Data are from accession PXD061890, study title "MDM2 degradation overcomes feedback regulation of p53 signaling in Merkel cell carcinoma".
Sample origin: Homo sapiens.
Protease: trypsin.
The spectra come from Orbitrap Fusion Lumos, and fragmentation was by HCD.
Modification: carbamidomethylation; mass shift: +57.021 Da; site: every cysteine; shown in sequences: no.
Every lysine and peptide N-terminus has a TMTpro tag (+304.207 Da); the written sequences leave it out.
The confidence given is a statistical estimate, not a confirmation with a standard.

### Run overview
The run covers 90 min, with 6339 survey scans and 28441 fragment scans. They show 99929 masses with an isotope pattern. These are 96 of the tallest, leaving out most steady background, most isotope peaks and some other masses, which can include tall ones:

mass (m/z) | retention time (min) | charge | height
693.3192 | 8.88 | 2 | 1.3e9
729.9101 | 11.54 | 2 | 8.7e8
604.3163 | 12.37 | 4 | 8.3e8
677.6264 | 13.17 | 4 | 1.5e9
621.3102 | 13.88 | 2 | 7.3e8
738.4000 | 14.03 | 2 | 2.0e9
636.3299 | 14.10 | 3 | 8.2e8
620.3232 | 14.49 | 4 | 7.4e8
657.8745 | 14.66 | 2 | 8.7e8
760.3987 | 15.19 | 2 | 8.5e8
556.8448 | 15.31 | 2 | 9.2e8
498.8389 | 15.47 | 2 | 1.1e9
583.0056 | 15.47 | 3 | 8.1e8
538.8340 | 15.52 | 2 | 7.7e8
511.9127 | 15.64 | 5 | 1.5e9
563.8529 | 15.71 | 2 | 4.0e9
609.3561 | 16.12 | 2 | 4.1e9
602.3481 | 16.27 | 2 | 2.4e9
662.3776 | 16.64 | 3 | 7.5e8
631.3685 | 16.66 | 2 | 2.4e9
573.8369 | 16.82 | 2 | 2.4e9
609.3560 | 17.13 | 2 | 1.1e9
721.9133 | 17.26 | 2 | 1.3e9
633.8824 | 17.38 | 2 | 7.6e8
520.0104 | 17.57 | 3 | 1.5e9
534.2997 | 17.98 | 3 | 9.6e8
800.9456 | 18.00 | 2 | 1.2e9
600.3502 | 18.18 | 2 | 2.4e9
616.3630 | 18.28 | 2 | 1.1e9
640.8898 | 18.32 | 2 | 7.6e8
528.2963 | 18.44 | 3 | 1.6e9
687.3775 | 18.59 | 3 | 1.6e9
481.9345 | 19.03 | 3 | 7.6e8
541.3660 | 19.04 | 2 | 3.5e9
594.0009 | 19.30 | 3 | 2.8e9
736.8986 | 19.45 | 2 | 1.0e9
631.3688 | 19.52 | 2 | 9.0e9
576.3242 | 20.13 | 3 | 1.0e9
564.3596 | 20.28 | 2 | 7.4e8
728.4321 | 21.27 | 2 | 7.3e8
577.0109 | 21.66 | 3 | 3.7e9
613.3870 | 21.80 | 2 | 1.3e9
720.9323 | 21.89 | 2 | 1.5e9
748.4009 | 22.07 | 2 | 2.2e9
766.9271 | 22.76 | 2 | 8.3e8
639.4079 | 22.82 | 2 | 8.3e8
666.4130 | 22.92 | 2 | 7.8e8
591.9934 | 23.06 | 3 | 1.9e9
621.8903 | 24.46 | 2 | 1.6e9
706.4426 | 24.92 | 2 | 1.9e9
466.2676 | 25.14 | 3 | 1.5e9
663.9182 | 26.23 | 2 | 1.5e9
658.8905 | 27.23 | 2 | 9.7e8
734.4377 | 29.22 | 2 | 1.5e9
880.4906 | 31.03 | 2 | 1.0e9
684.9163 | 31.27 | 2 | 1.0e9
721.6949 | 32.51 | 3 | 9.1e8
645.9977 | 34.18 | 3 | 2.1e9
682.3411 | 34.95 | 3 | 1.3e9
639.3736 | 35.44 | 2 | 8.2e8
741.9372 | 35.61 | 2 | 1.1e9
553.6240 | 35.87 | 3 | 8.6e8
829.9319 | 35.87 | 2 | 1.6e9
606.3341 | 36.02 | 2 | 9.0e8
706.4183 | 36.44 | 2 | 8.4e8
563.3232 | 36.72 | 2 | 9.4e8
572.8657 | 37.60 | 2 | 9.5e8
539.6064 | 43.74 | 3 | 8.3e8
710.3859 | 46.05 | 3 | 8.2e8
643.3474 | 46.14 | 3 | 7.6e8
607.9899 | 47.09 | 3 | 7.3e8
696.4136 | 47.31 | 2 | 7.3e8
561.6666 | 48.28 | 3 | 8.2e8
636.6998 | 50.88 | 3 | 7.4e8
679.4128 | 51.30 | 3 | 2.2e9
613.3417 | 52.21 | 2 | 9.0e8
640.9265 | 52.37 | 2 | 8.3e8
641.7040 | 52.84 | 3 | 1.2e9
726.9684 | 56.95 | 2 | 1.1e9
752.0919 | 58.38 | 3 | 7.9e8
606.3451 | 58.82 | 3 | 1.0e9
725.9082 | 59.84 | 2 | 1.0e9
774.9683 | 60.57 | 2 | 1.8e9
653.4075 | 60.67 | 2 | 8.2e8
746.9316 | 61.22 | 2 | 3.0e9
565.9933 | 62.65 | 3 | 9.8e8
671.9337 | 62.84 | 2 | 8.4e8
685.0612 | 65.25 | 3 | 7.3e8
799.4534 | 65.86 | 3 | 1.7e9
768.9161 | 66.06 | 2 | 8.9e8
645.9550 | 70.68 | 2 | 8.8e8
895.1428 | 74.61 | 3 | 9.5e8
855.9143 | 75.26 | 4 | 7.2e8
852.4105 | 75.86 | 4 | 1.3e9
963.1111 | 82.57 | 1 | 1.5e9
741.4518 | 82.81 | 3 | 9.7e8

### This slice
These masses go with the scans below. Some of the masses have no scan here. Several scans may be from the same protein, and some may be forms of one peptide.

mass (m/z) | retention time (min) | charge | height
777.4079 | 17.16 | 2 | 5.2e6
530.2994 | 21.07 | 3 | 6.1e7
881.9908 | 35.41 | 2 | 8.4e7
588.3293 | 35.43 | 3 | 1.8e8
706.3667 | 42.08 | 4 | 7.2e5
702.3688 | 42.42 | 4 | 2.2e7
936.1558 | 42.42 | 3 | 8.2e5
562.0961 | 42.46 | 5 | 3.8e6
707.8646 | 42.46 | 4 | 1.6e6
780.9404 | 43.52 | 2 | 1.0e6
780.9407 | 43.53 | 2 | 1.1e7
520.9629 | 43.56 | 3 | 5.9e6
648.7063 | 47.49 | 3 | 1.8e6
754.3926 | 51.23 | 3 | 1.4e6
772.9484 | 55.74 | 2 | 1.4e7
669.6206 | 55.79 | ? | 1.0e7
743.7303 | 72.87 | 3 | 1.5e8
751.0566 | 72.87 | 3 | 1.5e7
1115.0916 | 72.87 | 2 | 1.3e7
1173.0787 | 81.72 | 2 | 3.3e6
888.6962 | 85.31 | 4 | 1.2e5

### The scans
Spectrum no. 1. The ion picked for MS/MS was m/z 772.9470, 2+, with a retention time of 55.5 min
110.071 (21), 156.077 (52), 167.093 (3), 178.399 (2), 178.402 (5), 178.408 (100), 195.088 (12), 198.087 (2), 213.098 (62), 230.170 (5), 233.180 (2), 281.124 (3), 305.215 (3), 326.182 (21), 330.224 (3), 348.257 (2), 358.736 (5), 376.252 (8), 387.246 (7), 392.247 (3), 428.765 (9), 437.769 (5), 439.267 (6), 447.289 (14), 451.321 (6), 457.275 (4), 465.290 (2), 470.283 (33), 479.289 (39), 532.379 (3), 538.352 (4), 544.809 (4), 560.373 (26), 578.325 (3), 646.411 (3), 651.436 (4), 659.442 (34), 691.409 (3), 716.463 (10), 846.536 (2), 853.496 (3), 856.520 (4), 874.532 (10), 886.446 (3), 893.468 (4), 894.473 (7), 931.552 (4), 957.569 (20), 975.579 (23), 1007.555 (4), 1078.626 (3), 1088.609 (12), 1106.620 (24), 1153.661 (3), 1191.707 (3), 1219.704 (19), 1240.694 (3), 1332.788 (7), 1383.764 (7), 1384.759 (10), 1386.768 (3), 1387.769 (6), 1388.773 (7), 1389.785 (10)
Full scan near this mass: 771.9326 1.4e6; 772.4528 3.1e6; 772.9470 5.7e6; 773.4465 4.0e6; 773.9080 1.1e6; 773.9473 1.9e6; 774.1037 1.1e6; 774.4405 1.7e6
Identified fragments: y1 (156.077) | y2 (213.098) | y3 (326.182) | y4 (439.267) | y9 (886.446) | b1 (376.252) | b2 (447.289) | b3 (560.373) | b4 (659.442) | b5 (716.463) | b7 (874.532) | b8 (975.579) | b9 (1106.620) | b10 (1219.704) | b11 (1332.788) | y2-H2O (195.088) | b7-H2O (856.520) | b8-H2O (957.569) | b9-H2O (1088.609) | a1 (348.257) | a3 (532.379) | a7 (846.536) | a9 (1078.626) | a10 (1191.707) | imm(H) (110.071) | whole tag (305.215)
Proposed peptide: AALVGGTTMIIGH (0.99)

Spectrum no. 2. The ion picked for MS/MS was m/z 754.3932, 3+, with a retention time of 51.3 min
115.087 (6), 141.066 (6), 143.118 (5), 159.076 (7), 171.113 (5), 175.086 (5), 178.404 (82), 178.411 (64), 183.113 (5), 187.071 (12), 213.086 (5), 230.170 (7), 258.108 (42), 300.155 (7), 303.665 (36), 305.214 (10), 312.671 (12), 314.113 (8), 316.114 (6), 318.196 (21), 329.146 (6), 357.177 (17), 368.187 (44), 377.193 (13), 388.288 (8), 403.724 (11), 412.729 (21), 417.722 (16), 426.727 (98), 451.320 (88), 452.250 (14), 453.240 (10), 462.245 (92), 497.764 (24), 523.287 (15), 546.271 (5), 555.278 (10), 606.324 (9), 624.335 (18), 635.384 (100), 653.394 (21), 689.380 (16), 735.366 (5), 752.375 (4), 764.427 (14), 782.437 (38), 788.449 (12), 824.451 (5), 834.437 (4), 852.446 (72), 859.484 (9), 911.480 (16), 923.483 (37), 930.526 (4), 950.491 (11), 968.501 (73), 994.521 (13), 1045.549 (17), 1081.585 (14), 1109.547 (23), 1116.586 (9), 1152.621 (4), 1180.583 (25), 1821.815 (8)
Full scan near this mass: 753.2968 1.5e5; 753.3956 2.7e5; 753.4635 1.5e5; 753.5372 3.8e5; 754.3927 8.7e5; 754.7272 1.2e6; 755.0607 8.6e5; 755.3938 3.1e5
Identified fragments: y1 (451.320) | y2 (653.394) | y3 (782.437) | y4 (911.480) | y5 (968.501) | y6 (1081.585) | y7 (1152.621) | b1 (452.250) | b2 (523.287) | b3 (624.335) | b5 (852.446) | b6 (923.483) | b7 (994.521) | b8 (1109.547) | b9 (1180.583) | y2-H2O (635.384) | y3-H2O (764.427) | y5-H2O (950.491) | b3-H2O (606.324) | b4-CH4SO (689.380) | b4-H2O (735.366) | b5-CH4SO (788.449) | b5-H2O (834.437) | b6-CH4SO (859.484) | b7-CH4SO (930.526) | b8-CH4SO (1045.549) | b9-CH4SO (1116.586) | a5 (824.451) | int. AAD (258.108) | int. EVA (300.155) | int. GEE (316.114) | int. AADA (329.146) | int. VAAD (357.177) | whole tag (305.214)
Proposed peptide: M[Oxidation]ATEVAADALGEEW[Oxidation]K (0.90)

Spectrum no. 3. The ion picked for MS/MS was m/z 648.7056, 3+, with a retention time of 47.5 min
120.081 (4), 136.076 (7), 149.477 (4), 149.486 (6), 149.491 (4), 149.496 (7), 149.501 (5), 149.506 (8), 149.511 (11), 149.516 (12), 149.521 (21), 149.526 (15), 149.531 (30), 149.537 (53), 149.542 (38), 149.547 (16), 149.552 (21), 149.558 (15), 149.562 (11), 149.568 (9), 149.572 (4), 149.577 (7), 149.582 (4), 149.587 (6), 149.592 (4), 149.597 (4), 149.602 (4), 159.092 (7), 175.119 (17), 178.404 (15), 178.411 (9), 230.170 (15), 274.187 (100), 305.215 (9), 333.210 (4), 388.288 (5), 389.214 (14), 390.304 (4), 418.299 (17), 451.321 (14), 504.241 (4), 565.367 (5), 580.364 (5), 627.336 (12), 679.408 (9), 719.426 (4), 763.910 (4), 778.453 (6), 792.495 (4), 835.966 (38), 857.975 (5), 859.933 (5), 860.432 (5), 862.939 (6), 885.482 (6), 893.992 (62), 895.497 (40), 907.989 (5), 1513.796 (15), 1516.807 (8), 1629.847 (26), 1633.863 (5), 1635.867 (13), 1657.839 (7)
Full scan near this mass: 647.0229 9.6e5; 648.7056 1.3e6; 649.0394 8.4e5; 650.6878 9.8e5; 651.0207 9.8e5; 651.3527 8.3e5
Identified fragments: y1 (175.119) | y2 (274.187) | y3 (389.214) | y4 (504.241) | y10 2+ (763.910) | b1 (418.299) | b2 (565.367) | b3 (679.408) | b4 (792.495) | b8 2+ (778.453) | b9 2+ (835.966) | a1 (390.304) | imm(F) (120.081) | whole tag (305.215)
Proposed peptide: LFNLSKEDDVR (0.99)

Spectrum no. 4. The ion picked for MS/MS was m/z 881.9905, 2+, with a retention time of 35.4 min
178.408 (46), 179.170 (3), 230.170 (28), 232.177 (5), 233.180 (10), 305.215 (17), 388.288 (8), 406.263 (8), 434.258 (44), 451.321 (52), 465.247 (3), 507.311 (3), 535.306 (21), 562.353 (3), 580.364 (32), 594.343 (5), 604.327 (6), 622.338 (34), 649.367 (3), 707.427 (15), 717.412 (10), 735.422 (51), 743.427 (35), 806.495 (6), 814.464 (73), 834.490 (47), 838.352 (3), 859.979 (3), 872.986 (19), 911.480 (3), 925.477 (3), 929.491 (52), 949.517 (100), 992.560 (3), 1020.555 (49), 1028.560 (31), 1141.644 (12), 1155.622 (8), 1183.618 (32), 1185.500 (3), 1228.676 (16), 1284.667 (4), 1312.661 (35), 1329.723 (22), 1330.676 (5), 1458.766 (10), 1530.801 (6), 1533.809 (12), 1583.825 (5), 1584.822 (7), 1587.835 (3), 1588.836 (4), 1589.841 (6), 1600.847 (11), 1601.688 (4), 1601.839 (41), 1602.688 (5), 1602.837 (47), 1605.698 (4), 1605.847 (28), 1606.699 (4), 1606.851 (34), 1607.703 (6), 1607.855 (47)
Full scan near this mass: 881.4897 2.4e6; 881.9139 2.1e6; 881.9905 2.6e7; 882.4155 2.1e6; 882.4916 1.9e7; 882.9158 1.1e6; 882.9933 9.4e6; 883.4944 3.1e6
Identified fragments: y1 (451.321) | y2 (580.364) | y3 (743.427) | y4 (814.464) | y5 (929.491) | y5 2+ (465.247) | y6 (1028.560) | y7 (1141.644) | y8 (1228.676) | y9 (1329.723) | b1 (434.258) | b2 (535.306) | b3 (622.338) | b4 (735.422) | b5 (834.490) | b6 (949.517) | b7 (1020.555) | b8 (1183.618) | b9 (1312.661) | y2-H2O (562.353) | y5-H2O (911.480) | b3-H2O (604.327) | b4-H2O (717.412) | a1 (406.263) | a2 (507.311) | a3 (594.343) | a4 (707.427) | a5 (806.495) | a7 (992.560) | a8 (1155.622) | a9 (1284.667) | precursor-H2O 2+ (872.986) | whole tag (305.215)
Proposed peptide: ETSLVDAYEK (0.99)

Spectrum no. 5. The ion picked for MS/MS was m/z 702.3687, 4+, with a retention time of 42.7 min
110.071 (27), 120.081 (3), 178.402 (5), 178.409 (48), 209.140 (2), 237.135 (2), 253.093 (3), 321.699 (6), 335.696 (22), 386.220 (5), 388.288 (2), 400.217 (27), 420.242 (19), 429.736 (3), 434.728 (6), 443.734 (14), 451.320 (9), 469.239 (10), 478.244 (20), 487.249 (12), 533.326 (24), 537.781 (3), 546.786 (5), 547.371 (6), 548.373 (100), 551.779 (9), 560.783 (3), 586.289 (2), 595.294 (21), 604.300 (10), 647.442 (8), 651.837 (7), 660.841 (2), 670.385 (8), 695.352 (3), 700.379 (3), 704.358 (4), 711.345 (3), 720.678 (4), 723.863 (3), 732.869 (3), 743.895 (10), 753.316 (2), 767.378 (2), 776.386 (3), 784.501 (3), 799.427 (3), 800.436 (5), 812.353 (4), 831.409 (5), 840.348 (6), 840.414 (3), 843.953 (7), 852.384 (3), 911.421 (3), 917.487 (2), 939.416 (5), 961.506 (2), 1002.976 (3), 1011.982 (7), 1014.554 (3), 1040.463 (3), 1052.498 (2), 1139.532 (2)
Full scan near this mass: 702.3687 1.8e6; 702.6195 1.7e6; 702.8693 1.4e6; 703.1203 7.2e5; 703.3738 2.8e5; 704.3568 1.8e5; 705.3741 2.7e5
Identified fragments: y1 (451.320) | y2 (548.373) | y3 (647.442) | y4 (784.501) | y6 (1014.554) | y10 2+ (700.379) | y11 2+ (743.895) | y12 2+ (800.436) | y13 2+ (843.953) | y14 2+ (917.487) | b1 (420.242) | b2 (533.326) | b3 (670.385) | b3 2+ (335.696) | b4 (799.427) | b4 2+ (400.217) | b5 2+ (443.734) | b6 2+ (487.249) | b7 2+ (560.783) | b8 2+ (604.300) | b9 2+ (660.841) | b10 2+ (704.358) | b11 2+ (732.869) | b12 2+ (776.386) | b13 2+ (840.414) | b16 2+ (1011.982) | b17 3+ (720.678) | b5-H2O 2+ (434.728) | b6-H2O 2+ (478.244) | b7-H2O 2+ (551.779) | b8-H2O 2+ (595.294) | b9-H2O 2+ (651.837) | b10-H2O 2+ (695.352) | b11-H2O 2+ (723.863) | b12-H2O 2+ (767.378) | b13-H2O 2+ (831.409) | b16-H2O 2+ (1002.976) | int. HV-CO (209.140) | int. HV (237.135) | int. DH (253.093) | imm(H) (110.071) | imm(F) (120.081)
Proposed peptide: DLHESSFSLSGSQIDDHVPK (0.99)

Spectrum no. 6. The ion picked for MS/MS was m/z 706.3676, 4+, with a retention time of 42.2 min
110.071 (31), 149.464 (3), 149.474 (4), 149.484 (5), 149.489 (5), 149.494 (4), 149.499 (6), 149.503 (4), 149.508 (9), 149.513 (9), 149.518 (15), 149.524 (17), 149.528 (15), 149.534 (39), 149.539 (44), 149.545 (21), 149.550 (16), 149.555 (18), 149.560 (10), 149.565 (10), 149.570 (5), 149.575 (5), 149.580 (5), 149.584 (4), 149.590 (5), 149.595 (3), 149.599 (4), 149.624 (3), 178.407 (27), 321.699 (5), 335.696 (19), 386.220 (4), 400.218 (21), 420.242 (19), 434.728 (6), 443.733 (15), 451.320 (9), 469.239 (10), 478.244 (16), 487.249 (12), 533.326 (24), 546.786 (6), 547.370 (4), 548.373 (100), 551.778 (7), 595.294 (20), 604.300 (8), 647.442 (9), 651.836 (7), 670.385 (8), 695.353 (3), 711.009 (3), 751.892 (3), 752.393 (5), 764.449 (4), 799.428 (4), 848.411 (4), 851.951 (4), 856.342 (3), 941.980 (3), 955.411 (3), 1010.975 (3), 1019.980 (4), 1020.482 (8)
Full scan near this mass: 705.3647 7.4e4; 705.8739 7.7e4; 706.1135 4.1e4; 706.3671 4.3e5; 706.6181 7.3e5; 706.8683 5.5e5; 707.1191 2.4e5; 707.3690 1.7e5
Identified fragments: -
Proposed peptide: not identified

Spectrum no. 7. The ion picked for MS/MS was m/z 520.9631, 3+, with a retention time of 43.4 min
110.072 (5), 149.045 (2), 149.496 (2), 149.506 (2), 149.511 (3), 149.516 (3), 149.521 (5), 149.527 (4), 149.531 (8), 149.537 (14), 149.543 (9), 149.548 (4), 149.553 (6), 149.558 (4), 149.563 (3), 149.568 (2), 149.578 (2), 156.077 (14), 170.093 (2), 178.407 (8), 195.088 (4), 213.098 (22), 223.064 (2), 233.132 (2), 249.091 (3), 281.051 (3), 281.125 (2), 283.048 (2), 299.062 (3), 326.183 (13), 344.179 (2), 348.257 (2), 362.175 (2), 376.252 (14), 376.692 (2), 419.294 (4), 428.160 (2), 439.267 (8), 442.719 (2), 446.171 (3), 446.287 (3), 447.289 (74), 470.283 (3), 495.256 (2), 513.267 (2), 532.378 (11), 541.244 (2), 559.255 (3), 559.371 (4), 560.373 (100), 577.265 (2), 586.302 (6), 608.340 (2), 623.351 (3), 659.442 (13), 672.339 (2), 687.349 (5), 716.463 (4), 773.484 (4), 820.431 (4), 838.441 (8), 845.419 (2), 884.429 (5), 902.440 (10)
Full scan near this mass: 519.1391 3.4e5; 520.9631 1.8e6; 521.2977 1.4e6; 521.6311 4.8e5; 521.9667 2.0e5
Against scan 1, this peptide measures about 15.99 Da heavier. Recurring here: that scan's b2, b3, b4, b5, y1, y2, y3 and y4. Moved by the same mass: scan 1's y9 to 902.440.
Identified fragments: y1 (156.077) | y2 (213.098) | y3 (326.183) | y4 (439.267) | y5 (586.302) | y6 (687.349) | y6 2+ (344.179) | y8 (845.419) | y9 (902.440) | b1 (376.252) | b2 (447.289) | b3 (560.373) | b4 (659.442) | b5 (716.463) | b6 (773.484) | y2-H2O (195.088) | y6-CH4SO (623.351) | y9-CH4SO (838.441) | y9-H2O (884.429) | y9-H2O 2+ (442.719) | a1 (348.257) | a2 (419.294) | a3 (532.378) | int. TM[Oxidation] (249.091) | int. TM[Oxidation]I (362.175) | imm(H) (110.072)
Proposed peptide: AALVGGTTM[Oxidation]IIGH (0.99)

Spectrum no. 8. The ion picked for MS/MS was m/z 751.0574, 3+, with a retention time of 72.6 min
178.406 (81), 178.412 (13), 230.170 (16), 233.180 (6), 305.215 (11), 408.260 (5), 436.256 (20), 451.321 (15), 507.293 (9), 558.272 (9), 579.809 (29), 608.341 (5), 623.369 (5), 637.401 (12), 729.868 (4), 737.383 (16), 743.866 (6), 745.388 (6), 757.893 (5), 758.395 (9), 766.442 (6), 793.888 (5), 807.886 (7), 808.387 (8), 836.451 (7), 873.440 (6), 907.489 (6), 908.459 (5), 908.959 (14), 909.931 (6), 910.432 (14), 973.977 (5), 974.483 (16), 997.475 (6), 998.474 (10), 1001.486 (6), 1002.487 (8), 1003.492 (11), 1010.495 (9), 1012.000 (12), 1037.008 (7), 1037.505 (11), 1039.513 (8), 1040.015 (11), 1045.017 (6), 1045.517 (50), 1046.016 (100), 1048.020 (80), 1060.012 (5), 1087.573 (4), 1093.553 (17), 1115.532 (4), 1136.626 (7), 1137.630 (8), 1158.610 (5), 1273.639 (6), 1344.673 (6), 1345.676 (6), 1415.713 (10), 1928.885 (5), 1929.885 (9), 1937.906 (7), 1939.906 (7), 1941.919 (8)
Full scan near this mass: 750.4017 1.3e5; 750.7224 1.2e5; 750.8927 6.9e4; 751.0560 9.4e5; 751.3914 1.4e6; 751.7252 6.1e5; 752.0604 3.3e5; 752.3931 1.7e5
Identified fragments: y1 (451.321) | y2 (637.401) | y3 (766.442) | y5 (974.483) | y6 (1087.573) | y7 (1158.610) | y7 2+ (579.809) | y8 (1273.639) | y9 (1344.673) | y10 (1415.713) | y11 2+ (757.893) | y14 2+ (908.459) | b1 (436.256) | b2 (507.293) | b3 (608.341) | b4 (737.383) | b5 (836.451) | b6 (907.489) | b8 (1093.553) | a1 (408.260) | precursor-NH3 3+ (745.388) | whole tag (305.215) | y11 2+ 13C (758.395) | y9 13C (1345.676)
Proposed peptide: MATEVAADALGEEWK and a sodium ion in place of a proton (+21.982 Da), position not fixed by the fragments (0.90)

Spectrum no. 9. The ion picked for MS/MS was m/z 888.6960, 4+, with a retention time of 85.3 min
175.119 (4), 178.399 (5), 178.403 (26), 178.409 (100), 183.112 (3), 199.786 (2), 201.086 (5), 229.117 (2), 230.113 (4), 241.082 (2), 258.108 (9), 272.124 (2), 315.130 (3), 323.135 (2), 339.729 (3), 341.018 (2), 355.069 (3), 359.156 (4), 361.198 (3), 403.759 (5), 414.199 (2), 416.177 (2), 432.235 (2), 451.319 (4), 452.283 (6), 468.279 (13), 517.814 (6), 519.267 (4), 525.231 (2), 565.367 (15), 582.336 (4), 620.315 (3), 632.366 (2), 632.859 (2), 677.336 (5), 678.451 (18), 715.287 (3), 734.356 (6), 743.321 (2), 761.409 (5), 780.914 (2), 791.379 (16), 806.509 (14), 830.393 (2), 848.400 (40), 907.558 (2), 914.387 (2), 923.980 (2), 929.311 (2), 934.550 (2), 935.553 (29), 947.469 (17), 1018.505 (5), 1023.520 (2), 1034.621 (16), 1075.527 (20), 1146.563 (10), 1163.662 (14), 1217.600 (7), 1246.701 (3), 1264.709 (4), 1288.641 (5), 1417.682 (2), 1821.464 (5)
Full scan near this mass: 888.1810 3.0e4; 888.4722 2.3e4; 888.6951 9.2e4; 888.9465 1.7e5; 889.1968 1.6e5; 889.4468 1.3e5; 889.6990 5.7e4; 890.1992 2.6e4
Identified fragments: y1 (175.119) | y2 (361.198) | y3 (432.235) | y4 (519.267) | y5 (620.315) | y6 (677.336) | y7 (734.356) | y8 (791.379) | y9 (848.400) | y10 (947.469) | y11 (1018.505) | y12 (1075.527) | y13 (1146.563) | y14 (1217.600) | y15 (1288.641) | y16 (1417.682) | b1 (452.283) | b2 (565.367) | b3 (678.451) | b4 (806.509) | b5 (935.553) | b6 (1034.621) | b7 (1163.662) | b8 (1264.709) | y9-H2O (830.393) | b8-H2O (1246.701) | a5 (907.558) | int. AE (201.086) | int. EV (229.117) | int. TQ (230.113) | int. QE (258.108) | int. AEA (272.124) | int. QEG (315.130) | int. ETQ (359.156) | int. TQEG (416.177)
Proposed peptide: FLLQEVETQEGLGDAEAEAAAGAVGGGGTSAWR (0.99)

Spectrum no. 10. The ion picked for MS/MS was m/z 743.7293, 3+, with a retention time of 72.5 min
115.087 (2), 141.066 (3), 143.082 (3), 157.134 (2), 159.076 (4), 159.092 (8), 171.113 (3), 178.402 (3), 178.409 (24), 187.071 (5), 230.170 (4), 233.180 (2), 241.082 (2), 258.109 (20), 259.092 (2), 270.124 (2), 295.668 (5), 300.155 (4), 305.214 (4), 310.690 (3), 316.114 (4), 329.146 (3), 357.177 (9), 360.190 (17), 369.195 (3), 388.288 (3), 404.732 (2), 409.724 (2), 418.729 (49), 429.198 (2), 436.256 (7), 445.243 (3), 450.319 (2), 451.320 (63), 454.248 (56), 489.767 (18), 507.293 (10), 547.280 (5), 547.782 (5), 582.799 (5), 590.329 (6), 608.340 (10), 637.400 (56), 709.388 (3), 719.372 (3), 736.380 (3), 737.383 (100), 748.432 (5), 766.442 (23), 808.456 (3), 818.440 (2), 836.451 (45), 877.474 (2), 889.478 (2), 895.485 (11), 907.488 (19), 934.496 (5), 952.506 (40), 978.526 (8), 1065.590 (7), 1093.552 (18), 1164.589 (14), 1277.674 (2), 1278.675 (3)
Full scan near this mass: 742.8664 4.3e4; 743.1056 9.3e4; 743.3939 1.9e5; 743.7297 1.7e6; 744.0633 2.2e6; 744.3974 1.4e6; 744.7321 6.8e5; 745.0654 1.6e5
Relative to scan 8, this peptide measures about 21.98 Da lighter. The peaks in common include scan 8's b3, b4, b5, b6, b8, y1, y2 and y3. Shifted by that mass: that scan's y5 to 952.506, y6 to 1065.590.
Identified fragments: y1 (451.320) | y2 (637.400) | y3 (766.442) | y4 (895.485) | y5 (952.506) | y6 (1065.590) | b1 (436.256) | b2 (507.293) | b3 (608.340) | b4 (737.383) | b5 (836.451) | b6 (907.488) | b7 (978.526) | b8 (1093.552) | b9 (1164.589) | b10 (1277.674) | y2-NH3 2+ (310.690) | y3-H2O (748.432) | y4-H2O (877.474) | y5-H2O (934.496) | b3-H2O (590.329) | b4-H2O (719.372) | b5-H2O (818.440) | b6-H2O (889.478) | a4 (709.388) | a5 (808.456) | int. AA-CO (115.087) | int. AA (143.082) | int. AD-CO (159.076) | int. VA (171.113) | int. AD (187.071) | int. EE-H2O (241.082) | int. AAD (258.109) | int. EE (259.092) | int. EVA (300.155) | int. GEE (316.114) | int. AADA (329.146) | int. VAAD (357.177) | int. LGEE (429.198) | imm(W) (159.092) | whole tag (305.214) | b10 13C (1278.675)
Proposed peptide: MATEVAADALGEEWK (0.99)

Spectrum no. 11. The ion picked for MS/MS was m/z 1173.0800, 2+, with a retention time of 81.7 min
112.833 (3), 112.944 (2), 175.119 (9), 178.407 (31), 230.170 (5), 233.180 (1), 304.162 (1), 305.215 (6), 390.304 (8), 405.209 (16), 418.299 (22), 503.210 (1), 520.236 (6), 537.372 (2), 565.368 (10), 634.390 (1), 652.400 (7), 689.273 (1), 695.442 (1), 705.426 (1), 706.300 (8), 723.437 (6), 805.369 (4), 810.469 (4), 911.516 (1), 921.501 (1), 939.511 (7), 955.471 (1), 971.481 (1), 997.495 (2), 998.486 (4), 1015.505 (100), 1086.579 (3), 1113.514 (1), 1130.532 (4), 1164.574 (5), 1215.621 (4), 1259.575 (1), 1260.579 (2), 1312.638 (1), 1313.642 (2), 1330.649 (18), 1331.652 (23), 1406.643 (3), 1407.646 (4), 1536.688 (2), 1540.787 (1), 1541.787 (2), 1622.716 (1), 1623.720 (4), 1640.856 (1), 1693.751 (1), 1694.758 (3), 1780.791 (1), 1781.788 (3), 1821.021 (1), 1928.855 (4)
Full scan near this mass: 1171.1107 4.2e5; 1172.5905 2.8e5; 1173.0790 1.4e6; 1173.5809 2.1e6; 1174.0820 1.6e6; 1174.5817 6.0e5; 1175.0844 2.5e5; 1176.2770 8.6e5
Identified fragments: y1 (175.119) | y2 (304.162) | y3 (405.209) | y4 (520.236) | y6 (706.300) | y7 (805.369) | y9 (1015.505) | y10 (1130.532) | y11 (1259.575) | y12 (1406.643) | y14 (1622.716) | y15 (1693.751) | y16 (1780.791) | b1 (418.299) | b2 (565.368) | b3 (652.400) | b4 (723.437) | b5 (810.469) | b6 (939.511) | b7 (1086.579) | b8 (1215.621) | b9 (1330.649) | b11 (1540.787) | y4-NH3 (503.210) | y6-NH3 (689.273) | y9-H2O (997.495) | y9-NH3 (998.486) | y10-NH3 (1113.514) | b3-H2O (634.390) | b4-H2O (705.426) | b6-H2O (921.501) | b9-H2O (1312.638) | a1 (390.304) | a2 (537.372) | a4 (695.442) | a6 (911.516) | precursor-NH3 2+ (1164.574) | whole tag (305.215) | y11 13C (1260.579) | b9-H2O 13C (1313.642) | b9 13C (1331.652) | y12 13C (1407.646)
Proposed peptide: LFSASEFEDPLVGEDTER (0.99)

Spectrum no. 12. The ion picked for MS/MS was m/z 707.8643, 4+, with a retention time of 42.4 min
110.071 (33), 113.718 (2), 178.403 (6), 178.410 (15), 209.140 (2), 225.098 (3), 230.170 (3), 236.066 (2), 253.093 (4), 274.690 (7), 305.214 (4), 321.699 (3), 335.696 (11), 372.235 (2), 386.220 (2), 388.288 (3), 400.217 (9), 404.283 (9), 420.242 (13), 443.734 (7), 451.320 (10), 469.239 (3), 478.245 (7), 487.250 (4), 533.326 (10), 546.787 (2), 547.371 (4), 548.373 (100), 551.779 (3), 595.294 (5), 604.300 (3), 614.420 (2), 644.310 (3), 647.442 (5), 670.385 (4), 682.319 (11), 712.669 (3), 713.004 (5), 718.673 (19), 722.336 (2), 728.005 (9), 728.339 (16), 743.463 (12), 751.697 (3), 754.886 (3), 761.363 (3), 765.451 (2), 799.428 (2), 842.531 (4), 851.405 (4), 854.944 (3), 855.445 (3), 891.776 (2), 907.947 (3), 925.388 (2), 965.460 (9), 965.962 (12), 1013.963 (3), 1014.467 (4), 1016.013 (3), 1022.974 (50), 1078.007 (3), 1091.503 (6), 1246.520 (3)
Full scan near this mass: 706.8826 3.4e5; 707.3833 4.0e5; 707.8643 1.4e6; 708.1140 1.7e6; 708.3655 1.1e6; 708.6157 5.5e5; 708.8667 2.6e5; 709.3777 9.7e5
Identified fragments: -
Proposed peptide: unknown

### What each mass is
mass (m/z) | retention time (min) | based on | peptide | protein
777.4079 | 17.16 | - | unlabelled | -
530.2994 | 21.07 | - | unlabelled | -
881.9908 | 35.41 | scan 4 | ETSLVDAYEK | DPYSL5
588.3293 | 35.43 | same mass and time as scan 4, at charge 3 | ETSLVDAYEK | DPYSL5
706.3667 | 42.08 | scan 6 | unlabelled | -
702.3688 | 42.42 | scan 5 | DLHESSFSLSGSQIDDHVPK | DPYSL5
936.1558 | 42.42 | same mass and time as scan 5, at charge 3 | DLHESSFSLSGSQIDDHVPK | DPYSL5
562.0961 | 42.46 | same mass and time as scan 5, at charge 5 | DLHESSFSLSGSQIDDHVPK | DPYSL5
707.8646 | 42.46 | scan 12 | unlabelled | -
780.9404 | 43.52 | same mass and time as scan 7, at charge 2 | AALVGGTTM[Oxidation]IIGH | DPYSL5
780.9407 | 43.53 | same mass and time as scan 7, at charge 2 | AALVGGTTM[Oxidation]IIGH | DPYSL5
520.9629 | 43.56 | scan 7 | AALVGGTTM[Oxidation]IIGH | DPYSL5
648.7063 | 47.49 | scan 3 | LFNLSKEDDVR | RPS6
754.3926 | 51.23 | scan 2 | M[Oxidation]ATEVAADALGEEW[Oxidation]K | RPS6
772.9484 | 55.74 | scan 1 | AALVGGTTMIIGH | DPYSL5
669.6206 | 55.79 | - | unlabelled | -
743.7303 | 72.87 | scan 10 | MATEVAADALGEEWK | RPS6
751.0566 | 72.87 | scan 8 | MATEVAADALGEEWK, carrying a sodium ion in place of a proton (+21.982 Da) at an undetermined site | RPS6
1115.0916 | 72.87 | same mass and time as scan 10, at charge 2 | MATEVAADALGEEWK | RPS6
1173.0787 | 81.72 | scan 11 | LFSASEFEDPLVGEDTER | FDFT1
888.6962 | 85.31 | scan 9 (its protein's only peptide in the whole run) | FLLQEVETQEGLGDAEAEAAAGAVGGGGTSAWR | ZC3HAV1L (rests on one peptide)

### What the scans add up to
- Scans 1, 4, 5 and 7: 3 peptides of Dihydropyrimidinase-related protein 5 (DPYSL5, Q9BPU6). These scans cover residues 88-100, 106-115 and 527-546 of its 564 residues.
- Scans 2, 3, 8 and 10: 2 peptides of Small ribosomal subunit protein eS6 (RPS6, P62753). These scans cover residues 32-46 and 144-154 of its 249 residues.